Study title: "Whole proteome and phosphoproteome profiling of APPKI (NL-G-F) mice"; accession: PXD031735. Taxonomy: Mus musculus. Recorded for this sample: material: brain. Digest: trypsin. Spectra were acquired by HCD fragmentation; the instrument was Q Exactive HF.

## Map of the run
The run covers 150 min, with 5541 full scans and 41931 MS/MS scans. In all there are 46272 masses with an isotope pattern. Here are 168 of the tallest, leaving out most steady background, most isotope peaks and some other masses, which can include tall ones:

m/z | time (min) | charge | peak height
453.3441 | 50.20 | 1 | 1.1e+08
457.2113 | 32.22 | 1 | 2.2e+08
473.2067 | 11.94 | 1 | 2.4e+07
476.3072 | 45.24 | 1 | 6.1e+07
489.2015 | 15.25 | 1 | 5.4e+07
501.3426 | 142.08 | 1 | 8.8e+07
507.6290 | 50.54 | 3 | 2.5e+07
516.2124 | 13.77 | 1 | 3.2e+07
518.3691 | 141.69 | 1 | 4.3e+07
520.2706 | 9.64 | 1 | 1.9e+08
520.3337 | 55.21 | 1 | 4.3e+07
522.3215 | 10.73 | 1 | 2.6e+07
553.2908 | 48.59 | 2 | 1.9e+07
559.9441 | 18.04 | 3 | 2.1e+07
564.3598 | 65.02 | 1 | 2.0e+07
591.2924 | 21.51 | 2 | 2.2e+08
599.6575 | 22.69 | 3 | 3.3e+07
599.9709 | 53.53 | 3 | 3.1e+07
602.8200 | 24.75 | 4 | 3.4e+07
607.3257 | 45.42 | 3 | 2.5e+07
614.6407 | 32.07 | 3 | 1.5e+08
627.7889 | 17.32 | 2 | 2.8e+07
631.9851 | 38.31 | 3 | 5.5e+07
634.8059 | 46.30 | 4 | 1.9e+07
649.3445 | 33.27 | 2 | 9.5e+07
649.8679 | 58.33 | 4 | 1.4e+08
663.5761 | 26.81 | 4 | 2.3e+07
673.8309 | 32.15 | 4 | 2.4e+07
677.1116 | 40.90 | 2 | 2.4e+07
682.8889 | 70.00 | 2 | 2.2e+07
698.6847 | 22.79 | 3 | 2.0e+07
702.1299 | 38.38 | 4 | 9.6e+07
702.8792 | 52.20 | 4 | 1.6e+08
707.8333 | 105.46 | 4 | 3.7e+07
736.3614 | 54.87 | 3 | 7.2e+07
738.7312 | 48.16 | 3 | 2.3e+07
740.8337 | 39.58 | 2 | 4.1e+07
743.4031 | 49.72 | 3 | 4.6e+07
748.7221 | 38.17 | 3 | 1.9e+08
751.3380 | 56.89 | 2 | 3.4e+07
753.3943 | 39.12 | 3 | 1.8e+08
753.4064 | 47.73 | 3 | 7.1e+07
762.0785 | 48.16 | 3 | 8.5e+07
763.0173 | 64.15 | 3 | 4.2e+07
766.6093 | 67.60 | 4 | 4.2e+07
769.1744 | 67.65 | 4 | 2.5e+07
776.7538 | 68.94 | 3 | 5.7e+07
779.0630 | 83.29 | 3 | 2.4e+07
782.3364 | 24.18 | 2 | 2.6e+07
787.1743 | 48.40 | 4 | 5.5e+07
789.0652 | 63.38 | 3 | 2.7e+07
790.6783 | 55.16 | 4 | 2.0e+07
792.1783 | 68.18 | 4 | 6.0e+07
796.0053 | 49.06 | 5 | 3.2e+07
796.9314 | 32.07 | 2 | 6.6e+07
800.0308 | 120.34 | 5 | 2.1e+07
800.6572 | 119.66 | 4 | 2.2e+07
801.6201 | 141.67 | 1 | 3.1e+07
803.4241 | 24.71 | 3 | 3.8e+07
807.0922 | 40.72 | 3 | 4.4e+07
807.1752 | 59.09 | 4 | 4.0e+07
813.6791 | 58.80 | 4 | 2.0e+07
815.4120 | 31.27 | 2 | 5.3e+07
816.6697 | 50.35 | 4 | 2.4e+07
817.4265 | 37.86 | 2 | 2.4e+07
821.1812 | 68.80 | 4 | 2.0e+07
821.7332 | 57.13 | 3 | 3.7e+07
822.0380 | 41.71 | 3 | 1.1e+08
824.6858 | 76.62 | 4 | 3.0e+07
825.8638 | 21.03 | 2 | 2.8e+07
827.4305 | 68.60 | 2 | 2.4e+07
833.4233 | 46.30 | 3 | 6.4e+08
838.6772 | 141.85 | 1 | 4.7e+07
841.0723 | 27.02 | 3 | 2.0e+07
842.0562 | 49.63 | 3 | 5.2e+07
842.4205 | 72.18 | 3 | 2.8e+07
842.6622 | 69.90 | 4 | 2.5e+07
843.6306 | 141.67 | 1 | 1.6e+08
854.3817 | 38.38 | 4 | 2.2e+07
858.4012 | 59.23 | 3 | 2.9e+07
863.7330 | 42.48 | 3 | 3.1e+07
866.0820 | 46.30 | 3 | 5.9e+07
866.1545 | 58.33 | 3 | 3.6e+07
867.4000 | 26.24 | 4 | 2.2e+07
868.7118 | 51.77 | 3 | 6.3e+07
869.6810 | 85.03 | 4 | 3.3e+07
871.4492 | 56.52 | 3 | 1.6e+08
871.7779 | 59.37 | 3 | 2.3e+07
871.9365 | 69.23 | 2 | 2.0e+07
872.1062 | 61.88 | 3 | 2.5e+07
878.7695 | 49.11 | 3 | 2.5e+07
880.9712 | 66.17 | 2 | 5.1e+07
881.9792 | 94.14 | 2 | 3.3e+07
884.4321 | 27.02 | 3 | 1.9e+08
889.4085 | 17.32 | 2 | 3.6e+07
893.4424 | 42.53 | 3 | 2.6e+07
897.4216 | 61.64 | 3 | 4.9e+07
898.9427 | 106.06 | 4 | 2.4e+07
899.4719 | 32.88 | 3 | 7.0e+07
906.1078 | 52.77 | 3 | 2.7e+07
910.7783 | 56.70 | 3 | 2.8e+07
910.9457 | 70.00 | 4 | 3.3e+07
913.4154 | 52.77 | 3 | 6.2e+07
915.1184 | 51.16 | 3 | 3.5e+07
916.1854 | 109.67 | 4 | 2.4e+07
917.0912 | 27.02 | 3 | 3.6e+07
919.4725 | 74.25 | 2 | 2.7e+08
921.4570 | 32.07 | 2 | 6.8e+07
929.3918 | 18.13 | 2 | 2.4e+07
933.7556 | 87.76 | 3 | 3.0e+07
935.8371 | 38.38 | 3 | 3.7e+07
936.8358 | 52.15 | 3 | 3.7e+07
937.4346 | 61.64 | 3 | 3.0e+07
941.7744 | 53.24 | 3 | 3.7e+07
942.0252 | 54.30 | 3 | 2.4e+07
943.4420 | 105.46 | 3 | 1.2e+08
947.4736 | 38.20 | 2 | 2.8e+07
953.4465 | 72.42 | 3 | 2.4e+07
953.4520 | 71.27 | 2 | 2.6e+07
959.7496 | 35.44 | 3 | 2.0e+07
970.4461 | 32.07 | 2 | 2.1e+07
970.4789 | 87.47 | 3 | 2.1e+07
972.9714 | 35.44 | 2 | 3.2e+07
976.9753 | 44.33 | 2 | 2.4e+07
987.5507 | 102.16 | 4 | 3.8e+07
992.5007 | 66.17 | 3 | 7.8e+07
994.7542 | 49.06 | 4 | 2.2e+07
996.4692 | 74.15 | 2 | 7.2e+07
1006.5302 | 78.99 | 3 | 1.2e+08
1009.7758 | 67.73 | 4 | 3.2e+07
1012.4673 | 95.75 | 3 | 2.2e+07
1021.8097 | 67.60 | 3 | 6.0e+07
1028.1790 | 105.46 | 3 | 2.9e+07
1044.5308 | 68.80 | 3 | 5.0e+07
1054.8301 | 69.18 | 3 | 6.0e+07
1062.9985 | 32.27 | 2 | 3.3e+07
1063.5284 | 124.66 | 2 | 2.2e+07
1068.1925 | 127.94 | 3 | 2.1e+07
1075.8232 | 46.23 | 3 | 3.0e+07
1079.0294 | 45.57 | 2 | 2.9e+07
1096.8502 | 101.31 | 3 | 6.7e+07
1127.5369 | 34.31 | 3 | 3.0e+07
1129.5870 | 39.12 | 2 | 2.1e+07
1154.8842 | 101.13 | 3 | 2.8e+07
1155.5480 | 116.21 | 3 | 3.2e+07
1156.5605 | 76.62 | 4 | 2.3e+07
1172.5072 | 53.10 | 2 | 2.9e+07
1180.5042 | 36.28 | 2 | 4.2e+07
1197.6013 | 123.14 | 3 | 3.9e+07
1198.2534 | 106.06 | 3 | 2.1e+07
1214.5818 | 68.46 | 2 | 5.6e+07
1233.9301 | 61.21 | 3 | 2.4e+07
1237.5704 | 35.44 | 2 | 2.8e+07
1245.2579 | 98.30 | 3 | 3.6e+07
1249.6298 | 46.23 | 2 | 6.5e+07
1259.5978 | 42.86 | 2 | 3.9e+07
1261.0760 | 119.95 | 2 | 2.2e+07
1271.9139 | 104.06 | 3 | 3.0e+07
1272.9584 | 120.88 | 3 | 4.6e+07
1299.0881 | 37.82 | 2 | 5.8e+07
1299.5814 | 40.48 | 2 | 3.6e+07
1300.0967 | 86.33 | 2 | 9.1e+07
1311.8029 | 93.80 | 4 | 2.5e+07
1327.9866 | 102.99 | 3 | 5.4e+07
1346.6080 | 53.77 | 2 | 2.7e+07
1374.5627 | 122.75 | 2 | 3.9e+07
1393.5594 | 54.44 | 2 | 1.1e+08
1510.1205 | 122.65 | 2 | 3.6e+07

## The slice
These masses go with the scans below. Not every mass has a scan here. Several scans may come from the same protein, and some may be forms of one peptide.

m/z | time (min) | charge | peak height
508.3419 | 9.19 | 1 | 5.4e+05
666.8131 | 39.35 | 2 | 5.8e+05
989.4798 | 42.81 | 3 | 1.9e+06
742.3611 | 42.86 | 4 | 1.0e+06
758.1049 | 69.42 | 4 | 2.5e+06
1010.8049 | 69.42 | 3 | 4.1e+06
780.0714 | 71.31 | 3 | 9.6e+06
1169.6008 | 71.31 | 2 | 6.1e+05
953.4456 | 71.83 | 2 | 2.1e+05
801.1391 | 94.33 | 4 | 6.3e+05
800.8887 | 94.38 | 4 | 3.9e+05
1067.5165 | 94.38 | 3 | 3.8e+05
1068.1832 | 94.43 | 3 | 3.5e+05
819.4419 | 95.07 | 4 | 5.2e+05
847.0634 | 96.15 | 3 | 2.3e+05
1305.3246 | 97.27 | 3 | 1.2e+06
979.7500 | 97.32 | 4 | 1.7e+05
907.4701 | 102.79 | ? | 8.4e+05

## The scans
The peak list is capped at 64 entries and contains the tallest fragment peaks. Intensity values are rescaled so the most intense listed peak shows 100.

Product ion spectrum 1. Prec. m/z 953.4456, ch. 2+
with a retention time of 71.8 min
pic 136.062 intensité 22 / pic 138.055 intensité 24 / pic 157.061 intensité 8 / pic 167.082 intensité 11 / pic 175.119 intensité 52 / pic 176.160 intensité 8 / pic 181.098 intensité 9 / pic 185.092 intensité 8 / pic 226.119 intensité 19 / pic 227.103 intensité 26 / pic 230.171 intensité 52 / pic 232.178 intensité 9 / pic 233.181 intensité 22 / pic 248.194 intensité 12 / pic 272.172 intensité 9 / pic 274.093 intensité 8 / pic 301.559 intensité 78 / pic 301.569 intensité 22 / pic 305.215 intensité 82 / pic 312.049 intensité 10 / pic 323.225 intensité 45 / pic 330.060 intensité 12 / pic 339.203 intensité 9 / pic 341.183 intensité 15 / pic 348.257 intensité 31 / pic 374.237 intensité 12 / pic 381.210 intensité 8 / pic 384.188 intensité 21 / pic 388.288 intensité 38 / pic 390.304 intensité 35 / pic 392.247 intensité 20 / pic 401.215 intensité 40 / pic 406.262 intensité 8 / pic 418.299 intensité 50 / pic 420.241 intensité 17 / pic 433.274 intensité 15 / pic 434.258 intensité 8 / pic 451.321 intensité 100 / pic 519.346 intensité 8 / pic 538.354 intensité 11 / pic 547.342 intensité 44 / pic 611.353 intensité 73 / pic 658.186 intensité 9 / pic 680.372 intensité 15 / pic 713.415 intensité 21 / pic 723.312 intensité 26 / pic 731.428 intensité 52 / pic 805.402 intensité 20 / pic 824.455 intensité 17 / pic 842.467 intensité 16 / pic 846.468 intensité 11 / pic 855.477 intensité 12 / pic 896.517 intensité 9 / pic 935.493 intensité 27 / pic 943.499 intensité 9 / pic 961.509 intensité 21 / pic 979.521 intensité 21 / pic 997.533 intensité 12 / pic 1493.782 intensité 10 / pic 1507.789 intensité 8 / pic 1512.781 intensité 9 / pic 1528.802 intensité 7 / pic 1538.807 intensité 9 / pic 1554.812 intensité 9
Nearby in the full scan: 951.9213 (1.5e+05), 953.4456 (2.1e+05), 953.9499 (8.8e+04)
Peak labels: y1 at 175.119 | y3 at 401.215 | y5 at 611.353 | b1 at 418.299 | b2 at 547.342 | y3-NH3 at 384.188 | y6-H3PO4 at 680.372 | y9-H3PO4 at 979.521 | b4-H3PO4 at 731.428 | a1 at 390.304 | a2 at 519.346 | tag ion at 305.215
Leading candidate: [TMTpro]-LETT[Phospho]PTTS[Phospho]PLPER
Confidence: 0.75
Close rivals: [TMTpro]-LET[Phospho]TPTTS[Phospho]PLPER (confidence 0.10)
Too few site-determining ions to place the modification firmly.

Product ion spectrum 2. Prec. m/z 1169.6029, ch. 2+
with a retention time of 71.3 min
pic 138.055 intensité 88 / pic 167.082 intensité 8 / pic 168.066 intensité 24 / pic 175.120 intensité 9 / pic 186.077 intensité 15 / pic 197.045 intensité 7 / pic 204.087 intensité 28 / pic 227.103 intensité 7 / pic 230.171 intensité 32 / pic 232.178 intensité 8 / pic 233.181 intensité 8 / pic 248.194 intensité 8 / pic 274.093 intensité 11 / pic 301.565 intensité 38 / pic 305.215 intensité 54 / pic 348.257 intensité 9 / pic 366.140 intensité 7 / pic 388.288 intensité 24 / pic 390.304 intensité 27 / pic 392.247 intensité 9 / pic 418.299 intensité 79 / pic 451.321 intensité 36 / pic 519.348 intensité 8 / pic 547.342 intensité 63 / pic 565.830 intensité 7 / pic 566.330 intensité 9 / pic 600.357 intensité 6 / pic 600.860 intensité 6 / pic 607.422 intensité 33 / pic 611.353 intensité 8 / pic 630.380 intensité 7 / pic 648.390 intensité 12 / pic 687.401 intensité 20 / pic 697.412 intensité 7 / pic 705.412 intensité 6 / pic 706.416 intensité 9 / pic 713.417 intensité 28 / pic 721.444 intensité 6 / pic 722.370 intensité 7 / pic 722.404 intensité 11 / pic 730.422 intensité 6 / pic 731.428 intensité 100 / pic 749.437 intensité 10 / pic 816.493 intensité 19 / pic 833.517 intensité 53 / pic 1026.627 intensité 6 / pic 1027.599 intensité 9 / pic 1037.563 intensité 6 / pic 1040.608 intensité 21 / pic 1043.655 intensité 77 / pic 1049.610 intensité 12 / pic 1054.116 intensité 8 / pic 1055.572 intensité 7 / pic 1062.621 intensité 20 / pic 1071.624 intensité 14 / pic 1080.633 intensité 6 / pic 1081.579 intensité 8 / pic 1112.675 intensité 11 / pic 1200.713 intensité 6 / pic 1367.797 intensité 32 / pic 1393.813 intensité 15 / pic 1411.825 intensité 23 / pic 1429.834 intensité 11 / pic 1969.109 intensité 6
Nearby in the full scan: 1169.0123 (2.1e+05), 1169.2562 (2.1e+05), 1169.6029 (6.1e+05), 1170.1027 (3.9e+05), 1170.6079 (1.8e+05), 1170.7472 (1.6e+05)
Peak labels: y1 at 451.321 | y2 at 607.422 | y4 at 833.517 | y6 at 1043.655 | b1 at 418.299 | b2 at 547.342 | b3 at 648.390 | y4-NH3 at 816.493 | y6-NH3 at 1026.627 | y7-H3PO4 at 1112.675 | y10-H3PO4 at 1411.825 | y10-H3PO4++ at 706.416 | b3-H2O at 630.380 | b4-H3PO4 at 731.428 | a1 at 390.304 | a2 at 519.348 | int(PE) at 227.103 | tag ion at 305.215
Leading candidate: [TMTpro]-LETT[Phospho]PTTS[Phospho]PLPERK[TMTpro]
Confidence: 0.95

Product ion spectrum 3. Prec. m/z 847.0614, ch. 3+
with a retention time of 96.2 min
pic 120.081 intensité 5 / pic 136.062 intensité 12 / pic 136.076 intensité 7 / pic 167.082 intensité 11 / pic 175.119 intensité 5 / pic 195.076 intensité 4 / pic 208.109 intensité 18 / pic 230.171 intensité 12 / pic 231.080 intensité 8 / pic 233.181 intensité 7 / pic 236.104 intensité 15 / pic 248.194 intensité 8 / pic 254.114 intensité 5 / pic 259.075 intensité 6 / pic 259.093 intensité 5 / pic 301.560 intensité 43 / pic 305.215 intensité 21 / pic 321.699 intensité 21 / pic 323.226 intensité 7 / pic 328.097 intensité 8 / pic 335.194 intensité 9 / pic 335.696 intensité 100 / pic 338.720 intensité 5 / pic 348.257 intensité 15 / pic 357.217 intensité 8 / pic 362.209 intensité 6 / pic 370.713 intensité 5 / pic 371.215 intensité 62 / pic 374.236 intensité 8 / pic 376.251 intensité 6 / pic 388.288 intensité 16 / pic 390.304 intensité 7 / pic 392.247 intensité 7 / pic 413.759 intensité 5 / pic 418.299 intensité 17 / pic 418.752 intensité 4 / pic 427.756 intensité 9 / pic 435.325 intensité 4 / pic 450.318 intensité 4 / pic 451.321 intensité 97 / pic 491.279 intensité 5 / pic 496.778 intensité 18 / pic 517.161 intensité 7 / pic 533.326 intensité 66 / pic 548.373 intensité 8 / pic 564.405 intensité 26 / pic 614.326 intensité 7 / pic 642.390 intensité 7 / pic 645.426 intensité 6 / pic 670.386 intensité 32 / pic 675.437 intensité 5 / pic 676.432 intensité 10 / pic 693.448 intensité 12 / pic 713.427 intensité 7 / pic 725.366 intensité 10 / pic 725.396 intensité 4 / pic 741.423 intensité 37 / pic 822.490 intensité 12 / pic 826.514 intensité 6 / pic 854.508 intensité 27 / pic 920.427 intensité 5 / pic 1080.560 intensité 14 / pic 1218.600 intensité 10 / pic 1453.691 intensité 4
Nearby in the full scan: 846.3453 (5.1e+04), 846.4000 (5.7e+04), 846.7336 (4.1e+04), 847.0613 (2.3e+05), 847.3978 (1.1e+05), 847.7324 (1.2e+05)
Peak labels: y1 at 451.321 | y2 at 564.405 | y3 at 693.448 | y4 at 822.490 | y6 at 1080.560 | b1 at 418.299 | b2 at 533.326 | b3 at 670.386 | b3++ at 335.696 | b4 at 741.423 | b4++ at 371.215 | b5 at 854.508 | b5++ at 427.756 | y3-H2O at 675.437 | b4-H2O++ at 362.209 | b5-H2O++ at 418.752 | a1 at 390.304 | a3 at 642.390 | a4 at 713.427 | a5 at 826.514 | int(PC[+58.0055]-CO) at 231.080 | int(PC[+58.0055]) at 259.075 | int(EE) at 259.093 | int(PC[+58.0055]EE) at 517.161 | tag ion at 305.215
Leading candidate: [+304.2071]-LDHALSS[+79.9663]PSS[+79.9663]PC[+58.0055]EEIK[+304.2071]
Confidence: 0.45
Close rivals: [+304.2071]-LDHALS[+79.9663]S[+79.9663]PSSPC[+58.0055]EEIK[+304.2071] (confidence 0.10); [+304.2071]-LDHALSS[+79.9663]PS[+79.9663]SPC[+58.0055]EEIK[+304.2071] (confidence 0.10); [+304.2071]-LDHALS[+79.9663]SPSS[+79.9663]PC[+58.0055]EEIK[+304.2071] (confidence 0.10)
Too few site-determining ions to place the modification firmly.

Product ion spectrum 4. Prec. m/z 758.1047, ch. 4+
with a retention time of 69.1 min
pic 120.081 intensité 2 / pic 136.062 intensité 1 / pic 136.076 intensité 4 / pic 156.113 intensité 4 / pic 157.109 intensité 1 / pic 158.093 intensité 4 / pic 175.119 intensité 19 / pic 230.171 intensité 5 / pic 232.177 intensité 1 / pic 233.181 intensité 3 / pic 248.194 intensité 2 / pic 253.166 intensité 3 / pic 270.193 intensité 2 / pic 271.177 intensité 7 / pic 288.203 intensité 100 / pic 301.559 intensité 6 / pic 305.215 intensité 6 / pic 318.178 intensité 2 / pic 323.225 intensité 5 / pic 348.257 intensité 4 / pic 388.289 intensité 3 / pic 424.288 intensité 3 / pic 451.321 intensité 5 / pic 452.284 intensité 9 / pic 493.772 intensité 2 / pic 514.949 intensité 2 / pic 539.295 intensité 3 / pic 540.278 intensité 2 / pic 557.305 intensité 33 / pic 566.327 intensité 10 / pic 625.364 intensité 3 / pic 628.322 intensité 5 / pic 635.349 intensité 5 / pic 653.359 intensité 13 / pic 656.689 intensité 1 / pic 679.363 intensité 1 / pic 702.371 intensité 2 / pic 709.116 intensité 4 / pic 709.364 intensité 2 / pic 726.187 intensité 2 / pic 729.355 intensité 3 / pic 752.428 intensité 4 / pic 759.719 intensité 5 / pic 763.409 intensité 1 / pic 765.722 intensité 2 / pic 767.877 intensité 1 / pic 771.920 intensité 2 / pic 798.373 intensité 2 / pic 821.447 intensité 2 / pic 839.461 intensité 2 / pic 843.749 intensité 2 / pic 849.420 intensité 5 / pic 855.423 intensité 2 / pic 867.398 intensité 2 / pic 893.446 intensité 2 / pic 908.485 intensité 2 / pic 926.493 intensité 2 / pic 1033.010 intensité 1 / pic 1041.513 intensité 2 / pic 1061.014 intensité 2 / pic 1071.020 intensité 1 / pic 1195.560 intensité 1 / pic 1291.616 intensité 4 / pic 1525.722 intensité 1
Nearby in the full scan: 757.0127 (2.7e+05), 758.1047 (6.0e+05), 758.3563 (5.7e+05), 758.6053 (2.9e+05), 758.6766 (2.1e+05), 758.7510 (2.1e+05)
Peak labels: y1 at 175.119 | y2 at 288.203 | y5 at 557.305 | y7 at 729.355 | b1 at 452.284 | b2 at 566.327 | b3 at 653.359 | b4 at 752.428 | b5 at 839.461 | b6 at 926.493 | b9 at 1291.616 | b11++ at 767.877 | y1-H2O at 157.109 | y1-NH3 at 158.093 | y2-H2O at 270.193 | y2-NH3 at 271.177 | y5-H2O at 539.295 | y5-NH3 at 540.278 | y8-H3PO4 at 798.373 | b3-H2O at 635.349 | b5-H2O at 821.447 | b6-H2O at 908.485 | a1 at 424.288 | a3 at 625.364 | imm(F) at 120.081 | imm(Y) at 136.076 | tag ion at 305.215
Leading candidate: [TMTpro]-FNSVSSYSDSRK[TMTpro]S[Phospho]S[Phospho]GDGPDLR
Confidence: 0.65
Close rivals: [TMTpro]-FNSVSSYSDS[Phospho]RK[TMTpro]SS[Phospho]GDGPDLR (confidence 0.20); [TMTpro]-FNSVSSYSDS[Phospho]RK[TMTpro]S[Phospho]SGDGPDLR (confidence 0.05)
Too few site-determining ions to place the modification firmly.

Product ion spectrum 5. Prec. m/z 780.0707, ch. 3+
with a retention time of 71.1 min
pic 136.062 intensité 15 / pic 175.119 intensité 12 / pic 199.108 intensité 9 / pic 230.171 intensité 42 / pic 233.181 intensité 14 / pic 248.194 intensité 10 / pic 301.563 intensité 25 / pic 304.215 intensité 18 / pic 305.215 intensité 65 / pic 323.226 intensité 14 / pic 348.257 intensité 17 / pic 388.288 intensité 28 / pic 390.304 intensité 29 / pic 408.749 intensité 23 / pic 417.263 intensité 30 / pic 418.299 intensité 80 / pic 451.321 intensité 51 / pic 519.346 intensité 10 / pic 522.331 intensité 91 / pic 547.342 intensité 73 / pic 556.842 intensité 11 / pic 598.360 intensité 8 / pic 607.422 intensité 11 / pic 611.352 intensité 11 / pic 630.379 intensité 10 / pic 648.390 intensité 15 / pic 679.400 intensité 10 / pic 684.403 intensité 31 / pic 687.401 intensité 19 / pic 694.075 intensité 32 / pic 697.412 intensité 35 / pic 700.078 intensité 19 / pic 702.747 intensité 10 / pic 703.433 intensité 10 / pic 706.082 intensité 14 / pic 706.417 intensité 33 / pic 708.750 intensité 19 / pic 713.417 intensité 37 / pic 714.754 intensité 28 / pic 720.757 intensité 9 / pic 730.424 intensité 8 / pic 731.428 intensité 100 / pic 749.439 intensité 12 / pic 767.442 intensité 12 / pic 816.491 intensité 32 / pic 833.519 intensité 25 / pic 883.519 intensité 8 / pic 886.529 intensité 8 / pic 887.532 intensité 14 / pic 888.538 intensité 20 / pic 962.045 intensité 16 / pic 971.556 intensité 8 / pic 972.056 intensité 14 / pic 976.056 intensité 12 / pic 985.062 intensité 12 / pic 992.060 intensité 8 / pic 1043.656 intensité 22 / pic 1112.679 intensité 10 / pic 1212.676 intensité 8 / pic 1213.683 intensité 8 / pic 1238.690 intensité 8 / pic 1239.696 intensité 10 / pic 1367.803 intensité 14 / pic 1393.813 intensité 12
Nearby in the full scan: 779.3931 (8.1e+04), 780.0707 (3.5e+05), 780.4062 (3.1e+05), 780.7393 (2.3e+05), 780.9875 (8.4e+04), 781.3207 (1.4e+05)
The same neutral mass as scan 2, in a different charge state and at about the same time. Recurring here: that scan's b1, b2, b3, y1, y2, y4 and y6.
Peak labels: y1 at 451.321 | y2 at 607.422 | y2++ at 304.215 | y4 at 833.519 | y4++ at 417.263 | y6 at 1043.656 | y6++ at 522.331 | b1 at 418.299 | b2 at 547.342 | b3 at 648.390 | y4-NH3 at 816.491 | y4-NH3++ at 408.749 | y7-H3PO4 at 1112.679 | y7-H3PO4++ at 556.842 | y10-H3PO4++ at 706.417 | b3-H2O at 630.379 | b4-H3PO4 at 731.428 | a1 at 390.304 | a2 at 519.346 | int(PT) at 199.108 | tag ion at 305.215
Leading candidate: [TMTpro]-LETT[Phospho]PTTS[Phospho]PLPERK[TMTpro]
Confidence: 0.80
Close rivals: [TMTpro]-LETTPTT[Phospho]S[Phospho]PLPERK[TMTpro] (confidence 0.10); [TMTpro]-LETTPT[Phospho]TS[Phospho]PLPERK[TMTpro] (confidence 0.05)
Too few site-determining ions to place the modification firmly.

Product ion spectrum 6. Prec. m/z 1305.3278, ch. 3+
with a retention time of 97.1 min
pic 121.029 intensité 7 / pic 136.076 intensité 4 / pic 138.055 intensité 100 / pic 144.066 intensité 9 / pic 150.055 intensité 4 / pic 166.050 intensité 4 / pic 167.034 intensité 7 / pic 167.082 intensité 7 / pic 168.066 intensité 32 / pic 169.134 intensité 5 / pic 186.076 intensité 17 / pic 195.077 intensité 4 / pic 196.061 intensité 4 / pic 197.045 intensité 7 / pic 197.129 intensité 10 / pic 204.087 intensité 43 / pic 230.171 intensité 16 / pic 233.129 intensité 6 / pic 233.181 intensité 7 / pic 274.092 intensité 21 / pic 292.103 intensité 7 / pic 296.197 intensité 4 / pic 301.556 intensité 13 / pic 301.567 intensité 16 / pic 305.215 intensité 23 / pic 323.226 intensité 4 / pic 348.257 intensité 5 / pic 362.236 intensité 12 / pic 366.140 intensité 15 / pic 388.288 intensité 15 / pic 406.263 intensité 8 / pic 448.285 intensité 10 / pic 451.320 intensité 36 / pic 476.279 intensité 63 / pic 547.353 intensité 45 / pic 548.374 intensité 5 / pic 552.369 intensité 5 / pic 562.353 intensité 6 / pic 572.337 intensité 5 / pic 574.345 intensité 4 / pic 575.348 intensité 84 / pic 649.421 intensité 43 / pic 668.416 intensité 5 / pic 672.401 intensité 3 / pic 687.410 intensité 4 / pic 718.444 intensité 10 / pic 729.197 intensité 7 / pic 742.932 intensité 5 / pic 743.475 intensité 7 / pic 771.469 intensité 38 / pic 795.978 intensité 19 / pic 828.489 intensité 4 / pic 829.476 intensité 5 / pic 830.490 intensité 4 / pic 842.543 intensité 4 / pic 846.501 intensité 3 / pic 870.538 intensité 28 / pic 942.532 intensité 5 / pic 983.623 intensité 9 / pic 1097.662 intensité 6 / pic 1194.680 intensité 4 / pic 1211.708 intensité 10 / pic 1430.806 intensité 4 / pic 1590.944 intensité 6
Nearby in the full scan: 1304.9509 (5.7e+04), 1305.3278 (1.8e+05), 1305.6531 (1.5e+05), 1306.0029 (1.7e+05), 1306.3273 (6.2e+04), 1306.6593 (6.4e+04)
Peak labels: y1 at 451.320 | y2 at 552.369 | y3 at 649.421 | b1 at 362.236 | b2 at 476.279 | b3 at 575.348 | b4 at 672.401 | b5 at 771.469 | b6 at 870.538 | b7 at 983.623 | b8 at 1097.662 | b9 at 1211.708 | y4-H3PO4 at 718.444 | y5-H3PO4 at 846.501 | y7-H3PO4++ at 668.416 | y10-H3PO4 at 1590.944 | y10-H3PO4++ at 795.978 | b9-NH3 at 1194.680 | a2 at 448.285 | a3 at 547.353 | a5 at 743.475 | a6 at 842.543 | int(VP-CO) at 169.134 | int(VP) at 197.129 | int(VPV) at 296.197 | imm(Y) at 136.076 | tag ion at 305.215
Leading candidate: [TMTpro]-GNVPVVLNNPYSENEQS[Phospho]PASGK[TMTpro]QS[Phospho]PTK[TMTpro]
Confidence: 0.70
Close rivals: [TMTpro]-GNVPVVLNNPYS[Phospho]ENEQSPASGK[TMTpro]QS[Phospho]PTK[TMTpro] (confidence 0.15); [TMTpro]-GNVPVVLNNPY[Phospho]SENEQSPASGK[TMTpro]QS[Phospho]PTK[TMTpro] (confidence 0.10)
Too few site-determining ions to place the modification firmly.

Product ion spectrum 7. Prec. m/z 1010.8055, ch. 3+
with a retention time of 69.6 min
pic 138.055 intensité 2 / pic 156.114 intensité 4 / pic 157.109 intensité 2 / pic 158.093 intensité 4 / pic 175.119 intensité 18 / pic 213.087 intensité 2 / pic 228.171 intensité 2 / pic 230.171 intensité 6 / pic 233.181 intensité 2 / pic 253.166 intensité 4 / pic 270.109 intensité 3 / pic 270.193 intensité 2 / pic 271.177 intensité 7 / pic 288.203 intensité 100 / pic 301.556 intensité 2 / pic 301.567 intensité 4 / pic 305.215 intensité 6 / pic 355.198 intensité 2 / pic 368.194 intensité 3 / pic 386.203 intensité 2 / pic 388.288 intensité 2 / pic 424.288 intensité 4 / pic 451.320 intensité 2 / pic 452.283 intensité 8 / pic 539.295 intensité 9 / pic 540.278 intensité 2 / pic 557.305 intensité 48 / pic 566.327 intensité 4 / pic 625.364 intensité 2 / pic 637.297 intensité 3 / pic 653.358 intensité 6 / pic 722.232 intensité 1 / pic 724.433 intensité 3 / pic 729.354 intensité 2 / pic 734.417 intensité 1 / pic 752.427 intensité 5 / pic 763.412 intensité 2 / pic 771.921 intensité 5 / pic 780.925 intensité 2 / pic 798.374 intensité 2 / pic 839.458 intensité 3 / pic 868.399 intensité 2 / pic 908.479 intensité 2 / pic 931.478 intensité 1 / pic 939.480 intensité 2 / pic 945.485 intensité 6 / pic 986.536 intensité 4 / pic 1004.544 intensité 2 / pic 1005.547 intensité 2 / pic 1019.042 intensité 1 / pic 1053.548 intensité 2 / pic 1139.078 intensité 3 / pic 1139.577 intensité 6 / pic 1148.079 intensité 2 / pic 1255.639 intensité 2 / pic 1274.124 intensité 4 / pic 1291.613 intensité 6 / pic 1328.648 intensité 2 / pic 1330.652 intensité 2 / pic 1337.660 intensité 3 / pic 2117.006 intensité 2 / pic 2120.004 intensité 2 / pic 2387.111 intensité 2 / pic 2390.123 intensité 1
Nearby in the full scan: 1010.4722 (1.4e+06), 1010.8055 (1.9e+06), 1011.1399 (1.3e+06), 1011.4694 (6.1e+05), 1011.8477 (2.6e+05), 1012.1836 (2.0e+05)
Peak labels: y1 at 175.119 | y2 at 288.203 | y5 at 557.305 | y7 at 729.354 | b1 at 452.283 | b2 at 566.327 | b3 at 653.358 | b4 at 752.427 | b5 at 839.458 | y1-H2O at 157.109 | y1-NH3 at 158.093 | y2-H2O at 270.193 | y2-NH3 at 271.177 | y3-NH3 at 386.203 | y5-H2O at 539.295 | y5-NH3 at 540.278 | y8-H3PO4 at 798.374 | y12-H3PO4++ at 780.925 | b4-H2O at 734.417 | b6-H3PO4 at 908.479 | b13-NH3 at 2117.006 | a1 at 424.288 | a3 at 625.364 | a4 at 724.433 | int(PD) at 213.087 | int(DGP) at 270.109 | tag ion at 305.215
Leading candidate: [TMTpro]-FNSVSS[Phospho]YSDSRK[TMTpro]SS[Phospho]GDGPDLR selected as M+1
Confidence: 0.30
Close rivals: [TMTpro]-FNSVSSYS[Phospho]DSRK[TMTpro]SS[Phospho]GDGPDLR selected as M+1 (confidence 0.15); [TMTpro]-FNSVSSY[Phospho]SDSRK[TMTpro]SS[Phospho]GDGPDLR selected as M+1 (confidence 0.10); [TMTpro]-FNSVSSYSDSRK[TMTpro]S[Phospho]S[Phospho]GDGPDLR selected as M+1 (confidence 0.10)
Too few site-determining ions to place the modification firmly.

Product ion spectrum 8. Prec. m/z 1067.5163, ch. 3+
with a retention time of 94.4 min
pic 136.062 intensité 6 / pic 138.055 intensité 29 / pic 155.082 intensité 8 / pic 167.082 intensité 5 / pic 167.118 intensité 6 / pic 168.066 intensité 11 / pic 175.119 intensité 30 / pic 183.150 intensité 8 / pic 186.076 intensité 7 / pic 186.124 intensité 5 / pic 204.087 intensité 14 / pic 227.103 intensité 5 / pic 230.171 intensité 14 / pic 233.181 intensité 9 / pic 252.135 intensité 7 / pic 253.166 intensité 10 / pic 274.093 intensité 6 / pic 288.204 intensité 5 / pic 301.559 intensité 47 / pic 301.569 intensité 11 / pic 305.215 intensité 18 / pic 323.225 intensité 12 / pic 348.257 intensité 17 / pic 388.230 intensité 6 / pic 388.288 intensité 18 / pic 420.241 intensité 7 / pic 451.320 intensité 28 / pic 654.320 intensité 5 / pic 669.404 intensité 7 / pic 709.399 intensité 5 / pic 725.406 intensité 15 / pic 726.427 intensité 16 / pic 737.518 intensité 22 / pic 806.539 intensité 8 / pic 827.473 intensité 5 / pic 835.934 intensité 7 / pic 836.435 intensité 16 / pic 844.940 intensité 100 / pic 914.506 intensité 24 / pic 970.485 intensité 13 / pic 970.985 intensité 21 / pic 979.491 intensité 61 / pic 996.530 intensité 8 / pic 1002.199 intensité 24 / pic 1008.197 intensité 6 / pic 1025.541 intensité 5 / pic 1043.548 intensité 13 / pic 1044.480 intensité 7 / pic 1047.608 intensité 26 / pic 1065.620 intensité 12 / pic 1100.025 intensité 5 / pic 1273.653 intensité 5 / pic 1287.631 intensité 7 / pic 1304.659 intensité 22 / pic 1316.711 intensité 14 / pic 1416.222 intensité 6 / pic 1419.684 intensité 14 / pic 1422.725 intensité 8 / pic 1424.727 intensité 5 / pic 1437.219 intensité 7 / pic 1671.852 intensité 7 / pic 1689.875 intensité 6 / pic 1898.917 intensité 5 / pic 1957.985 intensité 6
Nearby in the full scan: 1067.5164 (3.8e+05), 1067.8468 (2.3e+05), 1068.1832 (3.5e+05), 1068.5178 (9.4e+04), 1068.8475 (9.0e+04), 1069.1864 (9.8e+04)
Peak labels: y1 at 175.119 | y3 at 388.230 | y6 at 669.404 | y7 at 726.427 | y8 at 827.473 | y9 at 914.506 | y10 at 1043.548 | y12 at 1304.659 | y13 at 1419.684 | y15++ at 844.940 | y18 at 1957.985 | y18++ at 979.491 | b1 at 737.518 | y7-NH3 at 709.399 | y10-H2O at 1025.541 | y12-NH3 at 1287.631 | y15-NH3 at 1671.852 | y15-H2O++ at 835.934 | y15-NH3++ at 836.435 | y18-H2O++ at 970.485 | y18-NH3++ at 970.985 | y21-H3PO4++ at 1100.025 | b2-H3PO4 at 806.539 | int(GP) at 155.082 | tag ion at 305.215
Leading candidate: [TMTpro]-K[TMTpro]S[Phospho]S[Phospho]GDGPDLRDNFESTGPLANVR
Confidence: 0.99

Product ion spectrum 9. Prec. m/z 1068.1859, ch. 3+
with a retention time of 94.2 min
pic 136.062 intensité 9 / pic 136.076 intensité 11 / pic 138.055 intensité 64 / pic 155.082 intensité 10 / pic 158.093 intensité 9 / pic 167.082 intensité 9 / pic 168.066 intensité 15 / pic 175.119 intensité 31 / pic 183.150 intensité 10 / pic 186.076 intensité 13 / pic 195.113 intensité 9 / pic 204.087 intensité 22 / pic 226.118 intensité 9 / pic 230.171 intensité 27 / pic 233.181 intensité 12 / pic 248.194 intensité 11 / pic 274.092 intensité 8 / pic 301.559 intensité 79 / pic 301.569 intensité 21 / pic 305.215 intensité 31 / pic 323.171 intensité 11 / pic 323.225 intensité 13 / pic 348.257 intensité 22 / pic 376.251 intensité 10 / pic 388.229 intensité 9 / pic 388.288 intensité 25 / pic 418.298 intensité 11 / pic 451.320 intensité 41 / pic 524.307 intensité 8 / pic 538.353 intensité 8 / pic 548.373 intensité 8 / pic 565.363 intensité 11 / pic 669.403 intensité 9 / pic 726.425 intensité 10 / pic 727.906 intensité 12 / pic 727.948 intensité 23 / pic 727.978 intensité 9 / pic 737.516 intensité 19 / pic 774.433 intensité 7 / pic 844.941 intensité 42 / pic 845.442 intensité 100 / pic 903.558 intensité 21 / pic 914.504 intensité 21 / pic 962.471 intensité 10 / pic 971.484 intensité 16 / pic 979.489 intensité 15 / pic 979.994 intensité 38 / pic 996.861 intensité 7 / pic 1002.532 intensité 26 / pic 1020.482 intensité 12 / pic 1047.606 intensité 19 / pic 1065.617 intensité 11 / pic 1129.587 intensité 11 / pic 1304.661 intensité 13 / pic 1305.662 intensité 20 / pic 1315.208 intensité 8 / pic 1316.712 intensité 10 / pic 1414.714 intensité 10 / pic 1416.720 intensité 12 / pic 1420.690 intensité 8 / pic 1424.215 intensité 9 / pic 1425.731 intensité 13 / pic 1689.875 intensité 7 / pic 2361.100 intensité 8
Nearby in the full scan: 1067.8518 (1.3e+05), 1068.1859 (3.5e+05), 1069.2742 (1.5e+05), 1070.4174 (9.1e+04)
Peak labels: y1 at 175.119 | y3 at 388.229 | y6 at 669.403 | y7 at 726.425 | y9 at 914.504 | y12 at 1304.661 | y15++ at 844.941 | y18++ at 979.489 | b1 at 737.516 | y1-NH3 at 158.093 | tag ion at 305.215 | y15++ isotope at 845.442 | y18++ isotope at 979.994 | y12 isotope at 1305.662
Leading candidate: [TMTpro]-K[TMTpro]S[Phospho]S[Phospho]GDGPDLRDNFESTGPLANVR selected as M+2
Confidence: 0.90

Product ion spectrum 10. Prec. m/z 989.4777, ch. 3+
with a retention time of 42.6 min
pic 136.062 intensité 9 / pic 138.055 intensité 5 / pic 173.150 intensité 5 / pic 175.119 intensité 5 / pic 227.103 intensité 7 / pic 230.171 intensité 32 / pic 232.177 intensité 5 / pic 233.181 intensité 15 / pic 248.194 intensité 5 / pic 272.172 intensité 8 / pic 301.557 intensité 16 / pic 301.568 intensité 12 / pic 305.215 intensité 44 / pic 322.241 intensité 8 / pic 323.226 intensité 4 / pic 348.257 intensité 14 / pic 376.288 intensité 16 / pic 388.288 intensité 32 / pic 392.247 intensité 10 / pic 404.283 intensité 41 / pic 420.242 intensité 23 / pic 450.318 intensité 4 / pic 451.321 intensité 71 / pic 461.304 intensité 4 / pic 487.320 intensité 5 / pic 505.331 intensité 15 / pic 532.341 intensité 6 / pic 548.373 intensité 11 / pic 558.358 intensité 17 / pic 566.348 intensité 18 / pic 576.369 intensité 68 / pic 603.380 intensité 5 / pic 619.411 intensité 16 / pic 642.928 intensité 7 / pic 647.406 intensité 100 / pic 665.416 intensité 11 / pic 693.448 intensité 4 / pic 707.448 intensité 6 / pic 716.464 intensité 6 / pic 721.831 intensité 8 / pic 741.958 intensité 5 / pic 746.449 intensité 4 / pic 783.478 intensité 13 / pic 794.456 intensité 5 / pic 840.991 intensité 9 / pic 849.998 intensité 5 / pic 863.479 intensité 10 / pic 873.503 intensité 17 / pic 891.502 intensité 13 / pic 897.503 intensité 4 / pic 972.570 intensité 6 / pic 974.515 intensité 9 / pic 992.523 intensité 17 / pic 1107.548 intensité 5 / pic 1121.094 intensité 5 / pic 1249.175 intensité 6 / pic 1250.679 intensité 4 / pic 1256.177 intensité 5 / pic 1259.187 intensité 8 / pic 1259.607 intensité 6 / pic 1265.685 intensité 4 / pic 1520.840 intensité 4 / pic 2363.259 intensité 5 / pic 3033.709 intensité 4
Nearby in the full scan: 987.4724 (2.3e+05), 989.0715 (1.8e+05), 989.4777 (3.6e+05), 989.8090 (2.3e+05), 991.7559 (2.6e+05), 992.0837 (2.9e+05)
Peak labels: y1 at 451.321 | y2 at 566.348 | y3 at 665.416 | y4 at 794.456 | b1 at 420.242 | b3++ at 642.928 | b4++ at 707.448 | y3-H2O at 647.406 | y5-H3PO4 at 863.479 | y6-H3PO4 at 992.523 | y7-H3PO4 at 1107.548 | b5-H3PO4++ at 741.958 | a1 at 392.247 | tag ion at 305.215
Leading candidate: [TMTpro]-DK[TMTpro]K[TMTpro]ES[Phospho]T[Phospho]DES[Phospho]EVDK[TMTpro]
Confidence: 0.99

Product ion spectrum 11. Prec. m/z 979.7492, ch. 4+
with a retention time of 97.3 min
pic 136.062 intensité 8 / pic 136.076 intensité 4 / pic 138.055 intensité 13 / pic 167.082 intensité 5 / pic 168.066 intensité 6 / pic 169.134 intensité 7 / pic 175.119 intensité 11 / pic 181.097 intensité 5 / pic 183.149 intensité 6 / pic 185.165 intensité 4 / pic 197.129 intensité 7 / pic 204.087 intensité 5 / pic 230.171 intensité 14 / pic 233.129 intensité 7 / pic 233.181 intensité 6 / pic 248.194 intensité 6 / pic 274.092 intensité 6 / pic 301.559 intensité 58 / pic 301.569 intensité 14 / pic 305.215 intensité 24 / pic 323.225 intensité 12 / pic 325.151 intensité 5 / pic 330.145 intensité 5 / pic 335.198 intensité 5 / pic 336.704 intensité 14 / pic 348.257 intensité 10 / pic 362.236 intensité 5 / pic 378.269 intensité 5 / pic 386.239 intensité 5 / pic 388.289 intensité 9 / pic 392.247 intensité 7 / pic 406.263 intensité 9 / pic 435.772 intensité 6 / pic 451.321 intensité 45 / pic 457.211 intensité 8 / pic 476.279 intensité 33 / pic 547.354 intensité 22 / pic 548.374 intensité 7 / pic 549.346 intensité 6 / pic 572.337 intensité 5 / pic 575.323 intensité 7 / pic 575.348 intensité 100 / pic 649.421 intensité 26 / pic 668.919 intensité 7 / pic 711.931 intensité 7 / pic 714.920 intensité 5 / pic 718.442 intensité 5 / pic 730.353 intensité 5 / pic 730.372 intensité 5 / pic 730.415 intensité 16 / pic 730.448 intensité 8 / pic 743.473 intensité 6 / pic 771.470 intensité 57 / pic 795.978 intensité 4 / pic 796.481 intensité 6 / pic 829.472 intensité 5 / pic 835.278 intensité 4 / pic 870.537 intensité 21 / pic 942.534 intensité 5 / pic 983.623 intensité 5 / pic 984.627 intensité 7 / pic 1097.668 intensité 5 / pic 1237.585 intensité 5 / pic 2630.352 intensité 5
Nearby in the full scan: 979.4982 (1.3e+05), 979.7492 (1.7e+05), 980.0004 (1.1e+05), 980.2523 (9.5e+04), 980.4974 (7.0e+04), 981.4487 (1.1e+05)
Peak labels: y1 at 451.321 | y3 at 649.421 | b1 at 362.236 | b2 at 476.279 | b3 at 575.348 | b5 at 771.470 | b6 at 870.537 | b7 at 983.623 | b8 at 1097.668 | y4-H3PO4 at 718.442 | y8-H3PO4++ at 711.931 | y10-H3PO4++ at 795.978 | a3 at 547.354 | a5 at 743.473 | int(VP-CO) at 169.134 | int(VP) at 197.129 | imm(Y) at 136.076 | tag ion at 305.215 | y10-H3PO4++ isotope at 796.481 | b7 isotope at 984.627
Leading candidate: [TMTpro]-GNVPVVLNNPYSENEQS[Phospho]PASGK[TMTpro]QS[Phospho]PTK[TMTpro] selected as M+2
Confidence: 0.70
Close rivals: [TMTpro]-GNVPVVLNNPYS[Phospho]ENEQSPASGK[TMTpro]QS[Phospho]PTK[TMTpro] selected as M+2 (confidence 0.10); [TMTpro]-GNVPVVLNNPY[Phospho]SENEQSPASGK[TMTpro]QS[Phospho]PTK[TMTpro] selected as M+2 (confidence 0.05)
Too few site-determining ions to place the modification firmly.

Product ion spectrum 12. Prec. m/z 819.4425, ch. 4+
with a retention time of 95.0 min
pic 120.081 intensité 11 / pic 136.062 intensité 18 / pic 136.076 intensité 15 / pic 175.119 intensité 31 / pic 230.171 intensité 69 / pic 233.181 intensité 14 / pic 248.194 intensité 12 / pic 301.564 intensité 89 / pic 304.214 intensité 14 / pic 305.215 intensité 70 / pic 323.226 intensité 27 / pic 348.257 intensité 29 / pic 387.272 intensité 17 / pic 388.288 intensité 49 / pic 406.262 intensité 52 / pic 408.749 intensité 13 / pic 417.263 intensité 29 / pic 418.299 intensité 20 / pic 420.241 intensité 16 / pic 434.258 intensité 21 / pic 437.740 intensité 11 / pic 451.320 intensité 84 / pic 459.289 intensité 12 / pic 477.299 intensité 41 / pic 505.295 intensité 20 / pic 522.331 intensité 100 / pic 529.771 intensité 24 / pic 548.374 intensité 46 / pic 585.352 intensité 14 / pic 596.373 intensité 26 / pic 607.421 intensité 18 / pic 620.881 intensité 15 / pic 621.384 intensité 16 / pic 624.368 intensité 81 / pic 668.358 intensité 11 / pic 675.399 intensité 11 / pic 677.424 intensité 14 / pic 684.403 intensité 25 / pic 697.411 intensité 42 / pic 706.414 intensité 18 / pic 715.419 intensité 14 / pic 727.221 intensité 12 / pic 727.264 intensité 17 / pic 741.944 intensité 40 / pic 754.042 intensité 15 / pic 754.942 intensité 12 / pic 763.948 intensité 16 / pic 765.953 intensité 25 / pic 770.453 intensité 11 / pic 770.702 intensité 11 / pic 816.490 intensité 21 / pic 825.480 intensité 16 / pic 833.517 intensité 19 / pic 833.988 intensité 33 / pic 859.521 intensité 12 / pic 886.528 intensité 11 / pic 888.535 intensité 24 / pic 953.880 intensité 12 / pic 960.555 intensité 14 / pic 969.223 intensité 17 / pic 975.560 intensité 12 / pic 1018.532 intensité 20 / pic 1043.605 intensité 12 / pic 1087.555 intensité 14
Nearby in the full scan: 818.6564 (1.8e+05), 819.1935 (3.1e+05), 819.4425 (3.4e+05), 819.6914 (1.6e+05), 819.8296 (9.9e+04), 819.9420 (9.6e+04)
Peak labels: y1 at 451.320 | y2 at 607.421 | y2++ at 304.214 | y4 at 833.517 | y4++ at 417.263 | y6++ at 522.331 | b1 at 406.262 | b2 at 477.299 | b3 at 624.368 | b6++ at 620.881 | b7++ at 677.424 | b8++ at 741.944 | y4-NH3 at 816.490 | y4-NH3++ at 408.749 | y10-H3PO4++ at 706.414 | b2-H2O at 459.289 | b10-H3PO4++ at 833.988 | a3 at 596.373 | int(PSK[TMTpro]LE) at 859.521 | imm(F) at 120.081 | tag ion at 305.215 | b6++ isotope at 621.384
Leading candidate: [TMTpro]-TAFPSK[TMTpro]LETT[Phospho]PTTS[Phospho]PLPERK[TMTpro] selected as M+1
Confidence: 0.50
Close rivals: [TMTpro]-TAFPSK[TMTpro]LETT[Phospho]PTT[Phospho]SPLPERK[TMTpro] selected as M+1 (confidence 0.15); [TMTpro]-TAFPSK[TMTpro]LETT[Phospho]PT[Phospho]TSPLPERK[TMTpro] selected as M+1 (confidence 0.15); [TMTpro]-TAFPSK[TMTpro]LET[Phospho]TPTTS[Phospho]PLPERK[TMTpro] selected as M+1 (confidence 0.10)
Too few site-determining ions to place the modification firmly.

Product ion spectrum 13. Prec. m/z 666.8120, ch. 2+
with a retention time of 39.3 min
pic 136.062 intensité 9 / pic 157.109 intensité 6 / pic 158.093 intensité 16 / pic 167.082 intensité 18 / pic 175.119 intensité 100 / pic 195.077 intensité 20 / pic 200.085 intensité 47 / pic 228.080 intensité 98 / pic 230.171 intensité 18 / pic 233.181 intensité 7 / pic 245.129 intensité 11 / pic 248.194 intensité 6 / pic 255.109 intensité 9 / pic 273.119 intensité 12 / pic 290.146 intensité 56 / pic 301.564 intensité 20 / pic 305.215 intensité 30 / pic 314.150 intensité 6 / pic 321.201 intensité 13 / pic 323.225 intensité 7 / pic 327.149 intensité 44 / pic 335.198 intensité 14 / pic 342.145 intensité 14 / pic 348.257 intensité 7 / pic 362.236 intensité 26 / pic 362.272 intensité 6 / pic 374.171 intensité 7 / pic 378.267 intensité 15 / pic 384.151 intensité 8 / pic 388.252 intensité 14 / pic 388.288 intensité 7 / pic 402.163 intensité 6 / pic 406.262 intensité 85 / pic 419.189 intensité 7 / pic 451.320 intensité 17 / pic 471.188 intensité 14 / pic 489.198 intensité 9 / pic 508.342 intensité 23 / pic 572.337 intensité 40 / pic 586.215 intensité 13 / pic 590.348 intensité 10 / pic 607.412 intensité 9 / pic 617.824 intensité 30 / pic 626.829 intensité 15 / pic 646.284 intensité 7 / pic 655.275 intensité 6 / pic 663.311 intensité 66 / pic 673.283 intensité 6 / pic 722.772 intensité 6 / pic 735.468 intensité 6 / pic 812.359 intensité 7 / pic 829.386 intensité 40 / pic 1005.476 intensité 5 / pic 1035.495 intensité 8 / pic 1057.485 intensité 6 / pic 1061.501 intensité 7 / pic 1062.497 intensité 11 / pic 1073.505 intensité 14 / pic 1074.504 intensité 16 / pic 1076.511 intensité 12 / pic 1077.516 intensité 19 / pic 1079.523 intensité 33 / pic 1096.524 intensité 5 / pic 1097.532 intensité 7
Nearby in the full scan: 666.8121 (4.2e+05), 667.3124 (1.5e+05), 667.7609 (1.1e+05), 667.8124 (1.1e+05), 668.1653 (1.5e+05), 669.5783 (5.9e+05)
Peak labels: y1 at 175.119 | y2 at 290.146 | y3 at 419.189 | y5 at 663.311 | b1 at 406.262 | y1-H2O at 157.109 | y1-NH3 at 158.093 | y2-NH3 at 273.119 | y3-NH3 at 402.163 | y5-NH3 at 646.284 | y7-H3PO4 at 829.386 | b3-H3PO4 at 572.337 | a1 at 378.267 | parent-H3PO4++ at 617.824 | int(PFE) at 374.171 | int(PFED) at 489.198 | tag ion at 305.215
Leading candidate: [TMTpro]-TPS[Phospho]PFEDR
Confidence: 0.99

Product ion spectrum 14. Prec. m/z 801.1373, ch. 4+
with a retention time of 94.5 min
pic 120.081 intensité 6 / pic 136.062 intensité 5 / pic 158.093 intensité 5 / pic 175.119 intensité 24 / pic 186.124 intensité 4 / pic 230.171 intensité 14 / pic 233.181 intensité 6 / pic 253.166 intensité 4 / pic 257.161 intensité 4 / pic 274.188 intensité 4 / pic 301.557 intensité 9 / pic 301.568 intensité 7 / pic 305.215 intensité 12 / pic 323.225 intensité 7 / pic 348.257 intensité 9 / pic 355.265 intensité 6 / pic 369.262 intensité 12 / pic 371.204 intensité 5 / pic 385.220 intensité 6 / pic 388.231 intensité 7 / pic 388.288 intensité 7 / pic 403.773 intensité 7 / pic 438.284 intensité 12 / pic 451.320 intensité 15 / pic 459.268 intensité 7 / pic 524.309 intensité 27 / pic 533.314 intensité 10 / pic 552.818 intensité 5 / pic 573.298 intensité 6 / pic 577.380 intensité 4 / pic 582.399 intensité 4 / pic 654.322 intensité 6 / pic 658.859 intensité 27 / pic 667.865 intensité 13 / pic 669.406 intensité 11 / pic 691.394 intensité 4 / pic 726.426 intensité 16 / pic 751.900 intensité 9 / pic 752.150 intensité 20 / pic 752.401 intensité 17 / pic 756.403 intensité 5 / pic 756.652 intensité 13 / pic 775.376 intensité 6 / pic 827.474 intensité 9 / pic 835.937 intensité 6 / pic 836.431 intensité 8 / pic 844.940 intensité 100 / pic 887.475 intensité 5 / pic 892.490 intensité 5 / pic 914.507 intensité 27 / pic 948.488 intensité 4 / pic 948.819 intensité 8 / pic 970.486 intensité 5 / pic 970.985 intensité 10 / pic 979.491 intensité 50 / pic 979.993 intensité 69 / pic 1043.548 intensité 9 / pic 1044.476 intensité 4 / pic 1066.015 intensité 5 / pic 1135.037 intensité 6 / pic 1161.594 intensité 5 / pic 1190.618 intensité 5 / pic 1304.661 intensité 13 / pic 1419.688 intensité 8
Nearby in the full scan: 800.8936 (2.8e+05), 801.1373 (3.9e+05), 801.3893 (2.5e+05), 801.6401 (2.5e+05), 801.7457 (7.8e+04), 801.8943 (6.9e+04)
Peak labels: y1 at 175.119 | y2 at 274.188 | y3 at 388.231 | y4 at 459.268 | y6 at 669.406 | y7 at 726.426 | y8 at 827.474 | y9 at 914.507 | y10 at 1043.548 | y11 at 1190.618 | y12 at 1304.661 | y13 at 1419.688 | y15++ at 844.940 | y18++ at 979.491 | b1++ at 369.262 | y1-NH3 at 158.093 | y2-NH3 at 257.161 | y3-NH3 at 371.204 | y15-H2O++ at 835.937 | y15-NH3++ at 836.431 | y18-H2O++ at 970.486 | y18-NH3++ at 970.985 | b2-H3PO4++ at 403.773 | b5-H3PO4++ at 573.298 | int(DLR) at 385.220 | imm(F) at 120.081 | tag ion at 305.215 | y18++ isotope at 979.993
Leading candidate: [TMTpro]-K[TMTpro]S[Phospho]S[Phospho]GDGPDLRDNFESTGPLANVR selected as M+1
Confidence: 0.99

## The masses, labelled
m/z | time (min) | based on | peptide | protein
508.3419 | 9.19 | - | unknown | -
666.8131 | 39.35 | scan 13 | [TMTpro]-TPS[Phospho]PFEDR | Lrrc7
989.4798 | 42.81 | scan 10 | [TMTpro]-DK[TMTpro]K[TMTpro]ES[Phospho]T[Phospho]DES[Phospho]EVDK[TMTpro] | Lrrc7
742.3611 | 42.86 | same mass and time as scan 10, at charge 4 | [TMTpro]-DK[TMTpro]K[TMTpro]ES[Phospho]T[Phospho]DES[Phospho]EVDK[TMTpro] | Lrrc7
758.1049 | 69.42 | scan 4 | [TMTpro]-FNSVSSYSDSRK[TMTpro]S[Phospho]S[Phospho]GDGPDLR (site uncertain) | Nos1
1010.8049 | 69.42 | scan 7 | [TMTpro]-FNSVSS[Phospho]YSDSRK[TMTpro]SS[Phospho]GDGPDLR selected as M+1 (only a guess) | Nos1, if the peptide is right
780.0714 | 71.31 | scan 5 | [TMTpro]-LETT[Phospho]PTTS[Phospho]PLPERK[TMTpro] (site uncertain) | Lrrc7
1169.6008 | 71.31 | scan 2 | [TMTpro]-LETT[Phospho]PTTS[Phospho]PLPERK[TMTpro] | Lrrc7
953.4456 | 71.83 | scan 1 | [TMTpro]-LETT[Phospho]PTTS[Phospho]PLPER (site uncertain) | Lrrc7
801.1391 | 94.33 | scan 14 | [TMTpro]-K[TMTpro]S[Phospho]S[Phospho]GDGPDLRDNFESTGPLANVR selected as M+1 | Nos1
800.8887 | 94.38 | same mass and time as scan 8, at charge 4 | [TMTpro]-K[TMTpro]S[Phospho]S[Phospho]GDGPDLRDNFESTGPLANVR | Nos1
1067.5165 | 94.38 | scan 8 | [TMTpro]-K[TMTpro]S[Phospho]S[Phospho]GDGPDLRDNFESTGPLANVR | Nos1
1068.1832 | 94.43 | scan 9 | [TMTpro]-K[TMTpro]S[Phospho]S[Phospho]GDGPDLRDNFESTGPLANVR selected as M+2 | Nos1
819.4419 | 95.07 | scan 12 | [TMTpro]-TAFPSK[TMTpro]LETT[Phospho]PTTS[Phospho]PLPERK[TMTpro] selected as M+1 (site uncertain) | Lrrc7
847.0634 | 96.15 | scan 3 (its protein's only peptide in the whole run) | [+304.2071]-LDHALSS[+79.9663]PSS[+79.9663]PC[+58.0055]EEIK[+304.2071] (only a guess) | Phyhipl, if the peptide is right (rests on one peptide)
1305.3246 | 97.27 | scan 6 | [TMTpro]-GNVPVVLNNPYSENEQS[Phospho]PASGK[TMTpro]QS[Phospho]PTK[TMTpro] (site uncertain) | Nos1
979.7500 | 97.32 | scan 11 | [TMTpro]-GNVPVVLNNPYSENEQS[Phospho]PASGK[TMTpro]QS[Phospho]PTK[TMTpro] selected as M+2 (site uncertain) | Nos1
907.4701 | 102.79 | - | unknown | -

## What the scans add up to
- Scans 1, 2, 5, 10, 12 and 13: 5 peptides of Leucine-rich repeat-containing protein 7 (Lrrc7, Q80TE7). These scans cover residues 662-674 and 848-875 of its 1490 residues.
- Scans 4, 6, 8, 9, 11 and 14: 3 peptides of Nitric oxide synthase 1 (Nos1, Q9Z0J4). These scans cover residues 264-290 and 845-878 of its 1429 residues. Scan 7 may belong here too.